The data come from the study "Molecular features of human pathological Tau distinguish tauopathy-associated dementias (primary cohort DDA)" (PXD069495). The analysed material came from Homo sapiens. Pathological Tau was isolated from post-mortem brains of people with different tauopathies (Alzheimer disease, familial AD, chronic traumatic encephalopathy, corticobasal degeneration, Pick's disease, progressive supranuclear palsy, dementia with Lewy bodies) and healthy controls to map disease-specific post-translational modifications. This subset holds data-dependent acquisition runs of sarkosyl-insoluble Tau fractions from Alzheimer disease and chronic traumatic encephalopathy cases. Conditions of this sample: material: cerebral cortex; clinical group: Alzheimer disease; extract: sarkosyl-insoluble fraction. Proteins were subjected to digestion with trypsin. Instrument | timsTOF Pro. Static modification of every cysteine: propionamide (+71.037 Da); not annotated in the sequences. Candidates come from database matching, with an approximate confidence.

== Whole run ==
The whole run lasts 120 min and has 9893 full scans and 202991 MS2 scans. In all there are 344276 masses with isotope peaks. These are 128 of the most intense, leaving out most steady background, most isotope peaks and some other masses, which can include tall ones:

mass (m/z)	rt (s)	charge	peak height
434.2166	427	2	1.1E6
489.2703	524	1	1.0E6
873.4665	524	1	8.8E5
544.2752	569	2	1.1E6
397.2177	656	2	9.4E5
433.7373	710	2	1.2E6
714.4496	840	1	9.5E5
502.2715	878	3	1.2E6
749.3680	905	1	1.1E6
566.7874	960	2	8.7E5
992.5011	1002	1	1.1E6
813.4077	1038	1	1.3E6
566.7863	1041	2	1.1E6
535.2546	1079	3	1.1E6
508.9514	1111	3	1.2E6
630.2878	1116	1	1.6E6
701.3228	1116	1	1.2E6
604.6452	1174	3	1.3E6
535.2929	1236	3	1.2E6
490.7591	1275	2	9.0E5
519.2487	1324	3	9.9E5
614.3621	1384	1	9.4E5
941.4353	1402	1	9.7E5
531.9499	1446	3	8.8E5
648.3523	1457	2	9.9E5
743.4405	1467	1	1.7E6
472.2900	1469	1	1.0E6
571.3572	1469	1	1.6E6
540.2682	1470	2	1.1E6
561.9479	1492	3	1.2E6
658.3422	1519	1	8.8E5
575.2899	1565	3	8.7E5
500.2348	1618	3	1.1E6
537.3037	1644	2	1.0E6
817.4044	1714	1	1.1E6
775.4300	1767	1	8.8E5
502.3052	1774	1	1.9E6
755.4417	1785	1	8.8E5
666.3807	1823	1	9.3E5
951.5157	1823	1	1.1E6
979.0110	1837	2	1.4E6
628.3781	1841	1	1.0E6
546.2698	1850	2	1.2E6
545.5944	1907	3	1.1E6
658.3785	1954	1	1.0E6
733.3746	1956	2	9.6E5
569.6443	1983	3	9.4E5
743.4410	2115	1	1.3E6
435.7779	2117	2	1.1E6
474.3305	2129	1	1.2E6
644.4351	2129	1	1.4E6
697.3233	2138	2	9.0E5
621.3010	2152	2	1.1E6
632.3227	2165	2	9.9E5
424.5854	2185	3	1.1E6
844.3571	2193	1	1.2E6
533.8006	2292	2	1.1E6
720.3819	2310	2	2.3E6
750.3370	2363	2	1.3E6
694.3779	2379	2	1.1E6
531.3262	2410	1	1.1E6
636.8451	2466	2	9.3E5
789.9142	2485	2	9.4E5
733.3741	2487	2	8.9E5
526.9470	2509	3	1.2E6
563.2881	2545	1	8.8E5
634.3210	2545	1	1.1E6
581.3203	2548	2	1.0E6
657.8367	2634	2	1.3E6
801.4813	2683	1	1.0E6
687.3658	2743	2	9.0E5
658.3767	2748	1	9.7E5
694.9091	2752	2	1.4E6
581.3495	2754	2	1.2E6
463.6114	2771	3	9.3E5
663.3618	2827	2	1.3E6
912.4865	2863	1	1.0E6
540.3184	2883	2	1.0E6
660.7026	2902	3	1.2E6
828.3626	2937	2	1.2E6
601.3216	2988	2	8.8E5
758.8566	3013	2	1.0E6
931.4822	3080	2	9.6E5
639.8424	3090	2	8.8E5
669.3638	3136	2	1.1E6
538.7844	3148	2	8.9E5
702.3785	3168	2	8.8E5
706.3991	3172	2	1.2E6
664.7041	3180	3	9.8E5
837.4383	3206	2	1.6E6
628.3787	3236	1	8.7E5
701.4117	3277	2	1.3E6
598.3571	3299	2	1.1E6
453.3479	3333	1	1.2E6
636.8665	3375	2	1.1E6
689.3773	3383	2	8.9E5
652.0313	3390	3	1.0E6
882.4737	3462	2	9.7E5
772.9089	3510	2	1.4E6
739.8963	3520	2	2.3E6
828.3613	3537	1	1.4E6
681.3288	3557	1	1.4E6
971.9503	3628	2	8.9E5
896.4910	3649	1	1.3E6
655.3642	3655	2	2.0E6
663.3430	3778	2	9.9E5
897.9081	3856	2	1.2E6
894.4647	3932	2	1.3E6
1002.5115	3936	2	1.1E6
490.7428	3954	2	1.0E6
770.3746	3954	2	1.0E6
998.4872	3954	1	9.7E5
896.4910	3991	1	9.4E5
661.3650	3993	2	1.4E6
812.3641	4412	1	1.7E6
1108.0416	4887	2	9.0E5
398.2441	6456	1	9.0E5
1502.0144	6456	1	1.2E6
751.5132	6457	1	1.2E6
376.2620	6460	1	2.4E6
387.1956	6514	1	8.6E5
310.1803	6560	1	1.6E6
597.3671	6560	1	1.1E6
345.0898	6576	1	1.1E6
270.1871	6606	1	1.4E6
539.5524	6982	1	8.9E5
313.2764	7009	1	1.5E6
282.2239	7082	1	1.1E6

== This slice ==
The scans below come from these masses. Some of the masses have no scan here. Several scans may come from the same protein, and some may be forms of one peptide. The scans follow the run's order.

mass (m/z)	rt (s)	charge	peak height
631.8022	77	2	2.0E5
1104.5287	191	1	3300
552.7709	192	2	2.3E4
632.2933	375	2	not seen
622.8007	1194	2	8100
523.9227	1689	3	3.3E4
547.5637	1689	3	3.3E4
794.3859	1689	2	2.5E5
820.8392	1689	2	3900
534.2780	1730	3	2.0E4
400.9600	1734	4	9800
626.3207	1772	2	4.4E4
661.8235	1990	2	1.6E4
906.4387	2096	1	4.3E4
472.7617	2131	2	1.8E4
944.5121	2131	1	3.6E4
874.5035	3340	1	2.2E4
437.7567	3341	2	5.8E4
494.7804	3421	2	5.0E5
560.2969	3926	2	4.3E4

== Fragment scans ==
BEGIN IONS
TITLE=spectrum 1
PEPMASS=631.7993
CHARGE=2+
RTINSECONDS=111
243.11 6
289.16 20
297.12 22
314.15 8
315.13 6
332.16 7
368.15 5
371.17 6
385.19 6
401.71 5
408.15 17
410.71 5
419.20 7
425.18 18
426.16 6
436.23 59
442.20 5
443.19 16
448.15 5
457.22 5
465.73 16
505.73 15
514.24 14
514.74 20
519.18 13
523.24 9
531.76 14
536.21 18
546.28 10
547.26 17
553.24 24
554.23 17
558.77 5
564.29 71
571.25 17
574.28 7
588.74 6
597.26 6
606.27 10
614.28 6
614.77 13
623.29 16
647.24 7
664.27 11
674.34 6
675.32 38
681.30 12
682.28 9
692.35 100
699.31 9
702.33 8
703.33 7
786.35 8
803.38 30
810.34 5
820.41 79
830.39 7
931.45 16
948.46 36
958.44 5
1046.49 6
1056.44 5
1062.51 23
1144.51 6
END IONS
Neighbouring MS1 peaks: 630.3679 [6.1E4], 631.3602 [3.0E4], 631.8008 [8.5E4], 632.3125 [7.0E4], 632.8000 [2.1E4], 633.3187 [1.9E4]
What it could be:
  EANQQQQFNR (prob. 0.99)
Interpreted peaks:
692.35 → y5
820.41 → y6
564.29 → y4
436.23 → y3
675.32 → y5-NH3
948.46 → y7
803.38 → y6-NH3
553.24 → b5-H2O
1062.51 → y8
297.12 → b3-H2O
289.16 → y2
425.18 → b4-H2O
547.26 → y4-NH3
571.25 → b5
554.23 → b5-NH3
623.29 → parent-NH3++
443.19 → b4
931.45 → y7-NH3
531.76 → y8++
681.30 → b6-H2O
546.28 → y4-H2O
523.24 → y8-NH3++
682.28 → b6-NH3
699.31 → b6
314.15 → internal-ANQ
419.20 → y3-NH3
315.13 → b3
385.19 → internal-QQQ
371.17 → internal-NQQ
426.16 → b4-NH3
243.11 → internal-NQ
810.34 → b7-NH3
558.77 → y9-NH3++
410.71 → y6++
442.20 → internal-ANQQ

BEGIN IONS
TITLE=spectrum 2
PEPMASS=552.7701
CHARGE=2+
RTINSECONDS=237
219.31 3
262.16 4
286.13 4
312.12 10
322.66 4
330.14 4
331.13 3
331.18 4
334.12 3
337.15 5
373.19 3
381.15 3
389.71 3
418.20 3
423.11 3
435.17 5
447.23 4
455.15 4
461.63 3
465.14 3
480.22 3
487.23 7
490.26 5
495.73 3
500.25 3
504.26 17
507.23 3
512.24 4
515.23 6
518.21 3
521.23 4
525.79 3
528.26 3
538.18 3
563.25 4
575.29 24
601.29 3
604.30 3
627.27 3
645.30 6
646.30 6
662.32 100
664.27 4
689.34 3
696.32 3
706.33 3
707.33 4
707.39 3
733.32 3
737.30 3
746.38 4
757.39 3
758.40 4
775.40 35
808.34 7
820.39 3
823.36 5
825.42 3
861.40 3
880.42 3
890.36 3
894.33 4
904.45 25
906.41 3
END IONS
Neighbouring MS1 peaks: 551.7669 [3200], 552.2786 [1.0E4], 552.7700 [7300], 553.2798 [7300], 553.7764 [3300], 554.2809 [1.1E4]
What it could be:
  EAELSANQSR (prob. 0.99)
Interpreted peaks:
662.32 → y6
775.40 → y7
904.45 → y8
575.29 → y5
504.26 → y4
312.12 → b3-H2O
487.23 → y4-NH3
645.30 → y6-NH3
330.14 → b3
322.66 → y6-H2O++
512.24 → b5-H2O
757.39 → y7-H2O
601.29 → b6
373.19 → y3-NH3

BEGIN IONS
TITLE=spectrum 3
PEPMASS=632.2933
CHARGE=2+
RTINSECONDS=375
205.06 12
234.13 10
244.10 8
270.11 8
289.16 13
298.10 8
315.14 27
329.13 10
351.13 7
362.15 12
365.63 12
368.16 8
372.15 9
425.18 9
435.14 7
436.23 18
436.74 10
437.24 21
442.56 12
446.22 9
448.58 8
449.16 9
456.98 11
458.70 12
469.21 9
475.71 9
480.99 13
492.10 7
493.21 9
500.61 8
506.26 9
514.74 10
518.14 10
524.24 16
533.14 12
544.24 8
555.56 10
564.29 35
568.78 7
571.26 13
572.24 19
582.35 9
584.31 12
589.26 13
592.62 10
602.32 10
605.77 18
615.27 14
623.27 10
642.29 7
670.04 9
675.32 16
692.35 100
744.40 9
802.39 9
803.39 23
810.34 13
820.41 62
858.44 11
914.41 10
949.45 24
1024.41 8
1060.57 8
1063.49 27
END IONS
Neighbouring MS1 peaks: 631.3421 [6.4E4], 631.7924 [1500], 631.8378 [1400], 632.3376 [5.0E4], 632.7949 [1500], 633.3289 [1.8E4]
Relative to scan 1, this peptide measures about 0.99 Da heavier. Shared peaks include scan 1's b3, y2, y3, y4, y5 and y6. Shifted by that mass: scan 1's b5 to 572.24, y7 to 949.45, y8 to 1063.49.
What it could be:
  EANQ(deam)QQQFNR (prob. 0.90)
  EAN(deam)QQQQFNR (prob. 0.10)
Interpreted peaks, taking the likeliest candidate:
692.35 → y5
820.41 → y6
564.29 → y4
315.14 → b3
1063.49 → y8
949.45 → y7
803.39 → y6-NH3
572.24 → b5
436.23 → y3
675.32 → y5-NH3
289.16 → y2
810.34 → b7-H2O
623.27 → parent-H2O++
372.15 → internal-NQ(deam)Q
298.10 → b3-NH3
544.24 → a5

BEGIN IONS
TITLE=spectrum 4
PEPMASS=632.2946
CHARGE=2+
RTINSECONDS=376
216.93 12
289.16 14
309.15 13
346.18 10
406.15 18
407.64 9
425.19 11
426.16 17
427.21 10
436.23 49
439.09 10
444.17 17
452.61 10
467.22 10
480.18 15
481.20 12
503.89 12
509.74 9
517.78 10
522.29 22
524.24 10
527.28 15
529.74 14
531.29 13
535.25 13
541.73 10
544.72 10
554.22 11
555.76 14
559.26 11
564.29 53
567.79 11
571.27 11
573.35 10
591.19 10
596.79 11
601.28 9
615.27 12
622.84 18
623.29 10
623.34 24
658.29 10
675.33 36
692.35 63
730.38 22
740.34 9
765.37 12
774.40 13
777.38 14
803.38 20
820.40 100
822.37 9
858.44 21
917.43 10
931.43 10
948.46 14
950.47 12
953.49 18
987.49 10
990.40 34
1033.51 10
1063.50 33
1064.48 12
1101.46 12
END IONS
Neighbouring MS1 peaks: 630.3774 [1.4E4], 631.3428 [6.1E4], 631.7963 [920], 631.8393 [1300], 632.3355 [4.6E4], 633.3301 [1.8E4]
Same precursor as scan 3 and at about the same time. A modification may sit on another residue here, which would move the fragments between the two sites. Shared peaks include scan 3's y2, y3, y4, y5, y6 and y8.
What it could be:
  EAN(deam)QQQQFNR (prob. 0.98)
Interpreted peaks:
820.40 → y6
692.35 → y5
564.29 → y4
436.23 → y3
675.33 → y5-NH3
1063.50 → y8
803.38 → y6-NH3
426.16 → b4-H2O
444.17 → b4
948.46 → y7
289.16 → y2
559.26 → y9-NH3++
554.22 → b5-H2O
931.43 → y7-NH3
623.29 → parent-H2O++

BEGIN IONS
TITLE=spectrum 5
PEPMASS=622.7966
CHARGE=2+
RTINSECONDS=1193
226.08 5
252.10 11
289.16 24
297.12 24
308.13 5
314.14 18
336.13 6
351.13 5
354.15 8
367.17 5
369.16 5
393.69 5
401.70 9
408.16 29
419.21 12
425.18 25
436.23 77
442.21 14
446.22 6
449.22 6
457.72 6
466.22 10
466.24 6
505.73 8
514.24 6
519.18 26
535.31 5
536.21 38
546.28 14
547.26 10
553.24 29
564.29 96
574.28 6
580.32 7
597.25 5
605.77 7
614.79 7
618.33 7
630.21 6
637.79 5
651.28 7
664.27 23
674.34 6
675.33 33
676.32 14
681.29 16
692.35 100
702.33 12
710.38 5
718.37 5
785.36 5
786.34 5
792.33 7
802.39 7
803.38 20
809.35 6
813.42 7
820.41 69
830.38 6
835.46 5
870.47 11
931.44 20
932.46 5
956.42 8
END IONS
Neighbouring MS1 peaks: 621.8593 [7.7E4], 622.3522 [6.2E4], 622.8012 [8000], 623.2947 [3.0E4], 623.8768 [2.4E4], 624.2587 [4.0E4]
Against scan 1, the neutral mass is about 18.01 Da lighter. Recurring here: scan 1's y2, y3, y4, y5 and y6. Moved by the same mass: scan 1's b3 to 297.12, b4 to 425.18, b5 to 553.24, b6 to 681.29.
What it could be:
  (pyro)-EANQQQQFNR (prob. 0.75)
  other (prob. 0.25)
Interpreted peaks:
692.35 → y5
564.29 → y4
436.23 → y3
820.41 → y6
536.21 → b5-NH3
675.33 → y5-NH3
553.24 → b5
408.16 → b4-NH3
425.18 → b4
289.16 → y2
297.12 → b3
664.27 → b6-NH3
803.38 → y6-NH3
931.44 → y7-NH3
314.14 → internal-ANQ
681.29 → b6
442.21 → internal-ANQQ
419.21 → y3-NH3
466.22 → y7-NH3++
547.26 → y4-NH3
956.42 → b8
792.33 → b7-NH3
809.35 → b7

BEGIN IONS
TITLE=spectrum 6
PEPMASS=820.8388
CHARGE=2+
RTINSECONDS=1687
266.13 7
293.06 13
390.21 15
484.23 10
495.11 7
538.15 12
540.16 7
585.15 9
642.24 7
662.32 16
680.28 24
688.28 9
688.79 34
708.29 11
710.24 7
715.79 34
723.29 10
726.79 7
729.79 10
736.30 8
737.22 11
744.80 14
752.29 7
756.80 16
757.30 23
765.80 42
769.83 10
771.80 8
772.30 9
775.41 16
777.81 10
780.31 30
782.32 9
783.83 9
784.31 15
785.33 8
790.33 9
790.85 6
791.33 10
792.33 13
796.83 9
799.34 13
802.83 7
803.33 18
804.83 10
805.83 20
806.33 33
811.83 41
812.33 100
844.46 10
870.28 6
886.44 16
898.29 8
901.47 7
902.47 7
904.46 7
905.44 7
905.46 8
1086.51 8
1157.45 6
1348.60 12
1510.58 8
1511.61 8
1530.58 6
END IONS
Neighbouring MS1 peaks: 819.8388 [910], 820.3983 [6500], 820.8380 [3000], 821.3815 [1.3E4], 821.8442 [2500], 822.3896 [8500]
Relative to scan 2, this peptide measures about 536.14 Da heavier. Recurring here: that scan's y6, y7 and y8.
What it could be:
  HQAFEAELSANQSR, carrying an iron(III) ion in place of three protons (+52.911 Da) at an undetermined site (prob. 0.90)
Interpreted peaks:
812.33 → parent-NH3++
811.83 → parent-H2O++
886.44 → y8-H2O
662.32 → y6
775.41 → y7
390.21 → y3
737.22 → b6
484.23 → b4
688.28 → y12++
752.29 → y13++
904.46 → y8
266.13 → b2
1157.45 → y10

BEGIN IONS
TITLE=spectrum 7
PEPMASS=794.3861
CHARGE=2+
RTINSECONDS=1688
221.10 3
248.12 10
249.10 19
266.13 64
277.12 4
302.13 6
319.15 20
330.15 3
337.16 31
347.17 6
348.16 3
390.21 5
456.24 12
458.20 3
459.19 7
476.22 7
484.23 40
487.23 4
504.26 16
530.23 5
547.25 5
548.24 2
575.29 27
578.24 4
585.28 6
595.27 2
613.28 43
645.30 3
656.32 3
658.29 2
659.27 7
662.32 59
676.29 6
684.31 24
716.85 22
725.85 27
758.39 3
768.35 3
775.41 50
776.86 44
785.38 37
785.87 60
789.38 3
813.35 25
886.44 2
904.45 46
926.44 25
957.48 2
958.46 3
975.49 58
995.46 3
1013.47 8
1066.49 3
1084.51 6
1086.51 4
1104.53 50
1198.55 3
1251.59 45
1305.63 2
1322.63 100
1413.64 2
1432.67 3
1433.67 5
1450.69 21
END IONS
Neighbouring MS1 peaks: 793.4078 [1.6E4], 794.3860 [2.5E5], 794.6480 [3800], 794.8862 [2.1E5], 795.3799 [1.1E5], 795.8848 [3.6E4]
Compared with scan 6, this peptide measures about 52.91 Da lighter. Shared peaks include scan 6's b2, b4, y3, y6, y7 and y8. Moved by the same mass, divided by the ion's charge: that scan's b6 to 684.31, y10 to 1104.53, y13++ to 725.85.
What it could be:
  HQAFEAELSANQSR (prob. 0.99)
Interpreted peaks:
1322.63 → y12
266.13 → b2
785.87 → parent-NH3++
662.32 → y6
975.49 → y9
775.41 → y7
1104.53 → y10
904.45 → y8
1251.59 → y11
613.28 → b5
484.23 → b4
785.38 → parent-H2O++
337.16 → b3
725.85 → y13++
575.29 → y5
926.44 → b8
813.35 → b7
684.31 → b6
716.85 → y13-H2O++
1450.69 → y13
319.15 → b3-H2O
249.10 → b2-NH3
504.26 → y4
456.24 → a4
248.12 → b2-H2O
1013.47 → b9
476.22 → internal-QAFE
1084.51 → b10
585.28 → a5
347.17 → internal-QAF
1433.67 → y13-NH3
390.21 → y3
487.23 → y4-NH3
1086.51 → y10-H2O
277.12 → internal-FE
1198.55 → b11
995.46 → b9-H2O
348.16 → internal-AFE
656.32 → a6
1066.49 → b10-H2O
330.15 → internal-AFE-H2O
758.39 → y7-NH3
645.30 → y6-NH3
958.46 → y9-NH3
1432.67 → y13-H2O
886.44 → y8-H2O
957.48 → y9-H2O
595.27 → b5-H2O
1413.64 → b13

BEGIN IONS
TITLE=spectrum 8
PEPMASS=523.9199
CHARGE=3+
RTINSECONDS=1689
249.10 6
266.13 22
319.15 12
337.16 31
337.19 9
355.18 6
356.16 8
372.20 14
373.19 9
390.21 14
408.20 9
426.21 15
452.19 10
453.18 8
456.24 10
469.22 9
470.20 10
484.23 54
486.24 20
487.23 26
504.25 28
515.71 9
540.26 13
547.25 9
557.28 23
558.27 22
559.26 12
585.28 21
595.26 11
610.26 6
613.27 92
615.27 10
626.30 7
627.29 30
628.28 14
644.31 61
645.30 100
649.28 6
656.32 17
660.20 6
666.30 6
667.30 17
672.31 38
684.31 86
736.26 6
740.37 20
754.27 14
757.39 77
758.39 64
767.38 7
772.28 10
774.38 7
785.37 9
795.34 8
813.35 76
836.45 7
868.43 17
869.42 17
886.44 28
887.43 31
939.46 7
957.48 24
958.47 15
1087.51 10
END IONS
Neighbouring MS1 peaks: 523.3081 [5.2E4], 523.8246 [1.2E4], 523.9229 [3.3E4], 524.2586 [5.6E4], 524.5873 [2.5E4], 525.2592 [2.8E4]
What it could be: no confident match

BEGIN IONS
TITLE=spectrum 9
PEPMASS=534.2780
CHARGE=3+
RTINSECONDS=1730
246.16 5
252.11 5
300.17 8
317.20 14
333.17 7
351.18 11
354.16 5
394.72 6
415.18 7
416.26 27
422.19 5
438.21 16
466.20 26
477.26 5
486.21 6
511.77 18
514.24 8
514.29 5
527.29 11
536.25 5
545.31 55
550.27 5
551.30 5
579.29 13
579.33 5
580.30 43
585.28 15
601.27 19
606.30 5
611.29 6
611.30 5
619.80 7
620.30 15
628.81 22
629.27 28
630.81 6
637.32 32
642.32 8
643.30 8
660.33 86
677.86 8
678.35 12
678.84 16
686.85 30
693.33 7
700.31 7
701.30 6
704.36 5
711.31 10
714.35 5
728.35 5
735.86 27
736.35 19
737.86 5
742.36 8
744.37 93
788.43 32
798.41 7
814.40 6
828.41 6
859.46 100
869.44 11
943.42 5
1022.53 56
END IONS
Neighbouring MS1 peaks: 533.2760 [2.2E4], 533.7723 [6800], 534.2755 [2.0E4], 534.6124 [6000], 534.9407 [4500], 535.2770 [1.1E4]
What it could be:
  IDVNHYAKDEVAAR (prob. 0.99)
Interpreted peaks:
859.46 → y8
744.37 → y13++
660.33 → y6
1022.53 → y9
545.31 → y5
580.30 → y10++
637.32 → y11++
788.43 → y7
686.85 → y12++
416.26 → y4
735.86 → y13-NH3++
466.20 → internal-DVNH
628.81 → y11-NH3++
511.77 → y9++
317.20 → y3
579.29 → b5
678.35 → y12-NH3++
351.18 → internal-VNH
527.29 → y5-H2O
643.30 → y6-NH3
514.24 → internal-VNHY
300.17 → y3-NH3
677.86 → y12-H2O++
742.36 → b6
642.32 → y6-H2O
415.18 → internal-NHY
486.21 → internal-NHYA
394.72 → y7++
246.16 → y2
551.30 → a5

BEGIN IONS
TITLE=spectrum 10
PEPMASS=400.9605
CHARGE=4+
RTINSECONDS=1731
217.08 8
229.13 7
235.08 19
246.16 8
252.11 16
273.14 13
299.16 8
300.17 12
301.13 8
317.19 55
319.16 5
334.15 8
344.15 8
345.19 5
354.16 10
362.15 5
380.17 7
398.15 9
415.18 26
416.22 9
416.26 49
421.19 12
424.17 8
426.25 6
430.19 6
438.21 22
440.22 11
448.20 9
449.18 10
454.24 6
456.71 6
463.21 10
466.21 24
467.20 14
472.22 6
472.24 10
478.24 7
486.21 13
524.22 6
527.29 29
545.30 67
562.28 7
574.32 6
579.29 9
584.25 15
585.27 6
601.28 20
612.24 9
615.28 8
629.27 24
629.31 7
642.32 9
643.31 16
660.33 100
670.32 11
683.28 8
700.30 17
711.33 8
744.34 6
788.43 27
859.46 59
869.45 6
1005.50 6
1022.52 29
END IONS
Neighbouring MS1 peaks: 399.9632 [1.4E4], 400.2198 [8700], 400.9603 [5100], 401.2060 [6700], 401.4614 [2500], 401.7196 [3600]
Same neutral mass as scan 9, at another charge and at about the same time. The peaks in common include that scan's y2, y3, y4, y5, y6, y7, y8 and y9.
What it could be:
  IDVNHYAKDEVAAR (prob. 0.99)
Interpreted peaks:
660.33 → y6
545.30 → y5
859.46 → y8
317.19 → y3
416.26 → y4
1022.52 → y9
527.29 → y5-H2O
788.43 → y7
415.18 → internal-DEVA
466.21 → internal-DVNH
252.11 → internal-NH
643.31 → y6-NH3
486.21 → internal-NHYA
273.14 → internal-HY-CO
300.17 → y3-NH3
472.24 → internal-KDEV
642.32 → y6-H2O
579.29 → b5
246.16 → y2
301.13 → internal-HY
229.13 → y2-NH3
1005.50 → y9-NH3
319.16 → y11++++

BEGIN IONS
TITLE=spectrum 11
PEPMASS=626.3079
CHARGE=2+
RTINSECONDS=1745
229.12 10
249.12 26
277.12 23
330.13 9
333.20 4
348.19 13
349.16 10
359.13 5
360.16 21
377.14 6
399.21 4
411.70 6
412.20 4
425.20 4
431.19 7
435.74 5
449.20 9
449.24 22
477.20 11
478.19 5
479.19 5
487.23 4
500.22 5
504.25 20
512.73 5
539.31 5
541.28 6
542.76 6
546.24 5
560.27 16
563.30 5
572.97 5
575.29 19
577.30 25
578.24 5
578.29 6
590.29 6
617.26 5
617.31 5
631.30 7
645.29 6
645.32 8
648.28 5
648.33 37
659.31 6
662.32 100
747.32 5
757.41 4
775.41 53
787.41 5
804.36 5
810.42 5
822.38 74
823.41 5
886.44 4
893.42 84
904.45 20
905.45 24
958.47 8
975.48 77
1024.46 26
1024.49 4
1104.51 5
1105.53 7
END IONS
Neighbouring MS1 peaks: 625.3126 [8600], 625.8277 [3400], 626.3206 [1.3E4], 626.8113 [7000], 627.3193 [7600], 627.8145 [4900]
Relative to scan 2, this peptide measures about 147.08 Da heavier. Recurring here: that scan's y4, y5, y6, y7 and y8.
What it could be:
  FEAELSANQSR (prob. 0.99)
Interpreted peaks:
662.32 → y6
975.48 → y9
775.41 → y7
249.12 → a2
277.12 → b2
904.45 → y8
504.25 → y4
575.29 → y5
477.20 → b4
330.13 → internal-EAE
449.20 → a4
958.47 → y9-NH3
659.31 → b6-H2O
590.29 → b5
645.29 → y6-NH3
487.23 → y4-NH3
886.44 → y8-H2O
757.41 → y7-H2O

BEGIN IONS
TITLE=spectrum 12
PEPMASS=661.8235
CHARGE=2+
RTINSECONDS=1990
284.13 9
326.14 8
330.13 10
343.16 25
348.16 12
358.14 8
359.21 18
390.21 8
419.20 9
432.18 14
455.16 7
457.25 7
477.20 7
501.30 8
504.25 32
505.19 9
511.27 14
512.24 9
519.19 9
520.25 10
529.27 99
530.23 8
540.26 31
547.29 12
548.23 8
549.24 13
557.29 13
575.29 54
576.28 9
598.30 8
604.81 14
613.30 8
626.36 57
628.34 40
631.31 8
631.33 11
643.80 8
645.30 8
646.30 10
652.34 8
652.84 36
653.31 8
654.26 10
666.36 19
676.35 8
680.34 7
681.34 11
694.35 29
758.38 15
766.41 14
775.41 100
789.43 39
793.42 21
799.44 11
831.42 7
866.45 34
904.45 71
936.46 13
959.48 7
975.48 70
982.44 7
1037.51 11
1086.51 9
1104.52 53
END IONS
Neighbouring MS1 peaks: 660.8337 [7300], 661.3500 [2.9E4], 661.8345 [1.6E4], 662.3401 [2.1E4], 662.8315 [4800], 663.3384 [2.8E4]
Against scan 11, this peptide measures about 71.03 Da heavier. The peaks in common include that scan's y4, y5, y7, y8 and y9. Moved by the same mass: scan 11's b2 to 348.16 (b3 here), b4 to 548.23 (b5 here).
What it could be:
  AFEAELSANQSR (prob. 0.99)
Interpreted peaks:
775.41 → y7
904.45 → y8
975.48 → y9
575.29 → y5
1104.52 → y10
504.25 → y4
758.38 → y7-NH3
348.16 → b3
1086.51 → y10-H2O
390.21 → y3
548.23 → b5
653.31 → parent-NH3++
477.20 → internal-FEAE

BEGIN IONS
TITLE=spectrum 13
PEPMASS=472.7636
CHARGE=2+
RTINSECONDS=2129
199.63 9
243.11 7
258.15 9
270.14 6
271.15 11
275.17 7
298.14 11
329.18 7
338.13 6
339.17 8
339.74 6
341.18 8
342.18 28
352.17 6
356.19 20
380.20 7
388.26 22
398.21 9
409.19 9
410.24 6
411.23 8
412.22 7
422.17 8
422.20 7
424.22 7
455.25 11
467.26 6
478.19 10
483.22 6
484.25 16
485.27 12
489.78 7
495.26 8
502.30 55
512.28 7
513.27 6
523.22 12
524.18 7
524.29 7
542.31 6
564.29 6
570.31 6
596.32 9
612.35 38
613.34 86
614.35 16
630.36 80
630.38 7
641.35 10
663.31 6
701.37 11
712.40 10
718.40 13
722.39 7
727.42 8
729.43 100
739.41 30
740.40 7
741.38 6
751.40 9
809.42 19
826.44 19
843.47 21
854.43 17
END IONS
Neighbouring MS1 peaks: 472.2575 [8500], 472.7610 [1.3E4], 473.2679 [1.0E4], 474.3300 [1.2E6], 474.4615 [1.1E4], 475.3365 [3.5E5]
What it could be:
  TNVQNLQK (prob. 0.99)
Interpreted peaks:
729.43 → y6
613.34 → y5-NH3
630.36 → y5
502.30 → y4
342.18 → internal-NVQ
388.26 → y3
843.47 → y7
356.19 → internal-QNL
826.44 → y7-NH3
484.25 → internal-QNLQ
485.27 → y4-NH3
298.14 → b3-NH3
712.40 → y6-NH3
258.15 → y2-NH3
275.17 → y2
243.11 → internal-QN

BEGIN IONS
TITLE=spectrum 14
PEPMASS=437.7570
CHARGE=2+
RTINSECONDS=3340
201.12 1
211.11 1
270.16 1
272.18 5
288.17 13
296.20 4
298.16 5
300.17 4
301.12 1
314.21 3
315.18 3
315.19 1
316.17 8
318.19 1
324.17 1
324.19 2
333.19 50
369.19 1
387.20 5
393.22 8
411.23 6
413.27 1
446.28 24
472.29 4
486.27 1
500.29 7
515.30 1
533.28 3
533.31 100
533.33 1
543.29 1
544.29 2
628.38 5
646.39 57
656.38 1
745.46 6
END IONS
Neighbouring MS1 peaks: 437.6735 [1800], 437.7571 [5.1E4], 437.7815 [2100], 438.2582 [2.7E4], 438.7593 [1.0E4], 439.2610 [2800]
What it could be:
  EVISLWK (prob. 0.99)
Interpreted peaks:
533.31 → y4
646.39 → y5
333.19 → y2
446.28 → y3
316.17 → y2-NH3
500.29 → internal-ISLW
411.23 → b4-H2O
745.46 → y6
387.20 → internal-SLW
628.38 → y5-H2O
272.18 → internal-LW-CO
300.17 → internal-LW
315.18 → y5-NH3++
314.21 → a3
324.19 → b3-H2O
201.12 → a2
413.27 → internal-VISL
211.11 → b2-H2O
515.30 → y4-H2O

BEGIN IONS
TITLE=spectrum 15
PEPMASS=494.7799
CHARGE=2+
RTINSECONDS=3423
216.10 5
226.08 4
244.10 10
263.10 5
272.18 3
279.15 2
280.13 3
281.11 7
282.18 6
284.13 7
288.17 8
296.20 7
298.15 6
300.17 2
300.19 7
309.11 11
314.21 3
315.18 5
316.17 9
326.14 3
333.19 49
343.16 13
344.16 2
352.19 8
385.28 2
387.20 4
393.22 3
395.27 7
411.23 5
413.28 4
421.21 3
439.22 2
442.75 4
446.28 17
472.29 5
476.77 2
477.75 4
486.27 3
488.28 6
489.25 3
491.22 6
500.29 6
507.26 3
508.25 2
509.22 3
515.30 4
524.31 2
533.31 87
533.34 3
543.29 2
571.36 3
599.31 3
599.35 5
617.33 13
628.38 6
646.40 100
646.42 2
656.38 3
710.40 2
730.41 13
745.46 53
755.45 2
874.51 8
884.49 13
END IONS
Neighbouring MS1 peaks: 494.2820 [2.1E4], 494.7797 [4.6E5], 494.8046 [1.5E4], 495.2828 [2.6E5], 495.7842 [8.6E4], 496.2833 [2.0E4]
Compared with scan 14, the neutral mass is about 114.05 Da heavier. Recurring here: that scan's y2, y3, y4, y5 and y6.
What it could be:
  NEVISLWK (prob. 0.99)
Interpreted peaks:
646.40 → y5
533.31 → y4
745.46 → y6
333.19 → y2
446.28 → y3
343.16 → b3
244.10 → b2
316.17 → y2-NH3
874.51 → y7
300.19 → internal-VIS
296.20 → internal-ISL-H2O
500.29 → internal-ISLW
282.18 → internal-VIS-H2O
628.38 → y5-H2O
216.10 → a2
387.20 → internal-SLW
413.28 → internal-VISL
226.08 → b2-H2O
515.30 → y4-H2O
326.14 → b3-NH3
314.21 → internal-ISL
272.18 → internal-LW-CO
300.17 → internal-LW
439.22 → b4-NH3

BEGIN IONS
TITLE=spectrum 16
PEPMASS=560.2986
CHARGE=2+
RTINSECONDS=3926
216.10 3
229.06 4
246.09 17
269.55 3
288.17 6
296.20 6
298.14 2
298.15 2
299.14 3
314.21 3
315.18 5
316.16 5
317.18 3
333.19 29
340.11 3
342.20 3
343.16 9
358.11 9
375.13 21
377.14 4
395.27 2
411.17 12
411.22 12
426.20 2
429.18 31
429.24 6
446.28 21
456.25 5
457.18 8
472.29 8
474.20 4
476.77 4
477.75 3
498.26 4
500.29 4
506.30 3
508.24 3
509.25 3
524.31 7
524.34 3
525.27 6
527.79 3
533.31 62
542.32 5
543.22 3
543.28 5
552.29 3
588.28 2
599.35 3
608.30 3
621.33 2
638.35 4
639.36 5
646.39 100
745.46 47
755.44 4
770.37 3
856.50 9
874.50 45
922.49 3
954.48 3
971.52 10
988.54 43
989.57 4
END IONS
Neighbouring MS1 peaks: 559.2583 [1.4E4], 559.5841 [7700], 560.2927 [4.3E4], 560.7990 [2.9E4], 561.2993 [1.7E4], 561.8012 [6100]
Relative to scan 15, this peptide measures about 131.04 Da heavier. Shared peaks include scan 15's y2, y3, y4, y5, y6 and y7. Shifted by that mass: scan 15's b2 to 375.13 (b3 here), b3 to 474.20 (b4 here).
What it could be:
  MNEVISLWK (prob. 0.99)
Interpreted peaks:
646.39 → y5
533.31 → y4
745.46 → y6
874.50 → y7
988.54 → y8
333.19 → y2
375.13 → b3
446.28 → y3
246.09 → b2
971.52 → y8-NH3
358.11 → b3-NH3
343.16 → internal-NEV
856.50 → y7-H2O
457.18 → b4-NH3
429.24 → internal-EVIS
296.20 → internal-ISL-H2O
315.18 → y5-NH3++
316.16 → y2-NH3
456.25 → internal-NEVI
474.20 → b4
500.29 → internal-ISLW
229.06 → b2-NH3
770.37 → b7-NH3
342.20 → internal-EVI
314.21 → internal-ISL

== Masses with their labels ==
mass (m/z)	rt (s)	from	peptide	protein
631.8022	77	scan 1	EANQQQQFNR	SPTAN1
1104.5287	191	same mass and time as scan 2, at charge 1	EAELSANQSR	SPTAN1
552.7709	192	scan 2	EAELSANQSR	SPTAN1
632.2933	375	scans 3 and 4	EAN(deam)QQQQFNR	SPTAN1
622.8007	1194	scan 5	(pyro)-EANQQQQFNR (uncertain)	SPTAN1, if the peptide is right
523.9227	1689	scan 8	unassigned	-
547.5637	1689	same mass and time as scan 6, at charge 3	HQAFEAELSANQSR with an iron(III) ion in place of three protons (+52.911 Da); the site is not settled	SPTAN1
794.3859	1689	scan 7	HQAFEAELSANQSR	SPTAN1
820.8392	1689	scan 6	HQAFEAELSANQSR plus an iron(III) ion in place of three protons (+52.911 Da), site not determined	SPTAN1
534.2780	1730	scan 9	IDVNHYAKDEVAAR	SPTAN1
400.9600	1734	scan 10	IDVNHYAKDEVAAR	SPTAN1
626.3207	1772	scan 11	FEAELSANQSR	SPTAN1
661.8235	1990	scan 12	AFEAELSANQSR	SPTAN1
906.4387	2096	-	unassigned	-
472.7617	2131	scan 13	TNVQNLQK	SPTAN1
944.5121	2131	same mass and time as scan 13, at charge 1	TNVQNLQK	SPTAN1
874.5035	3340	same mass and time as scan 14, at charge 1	EVISLWK	SPTAN1
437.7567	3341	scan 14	EVISLWK	SPTAN1
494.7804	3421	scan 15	NEVISLWK	SPTAN1
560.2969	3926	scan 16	MNEVISLWK	SPTAN1

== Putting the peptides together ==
- Scans 1, 2, 3, 4, 6, 7, 9, 10, 11, 12, 13, 14, 15 and 16: 10 peptides of Spectrin alpha chain, non-erythrocytic 1 (SPTAN1, Q13813). These scans cover residues 614-627, 639-661, 676-685 and 711-718 of its 2472 residues. Scan 5 may belong here too.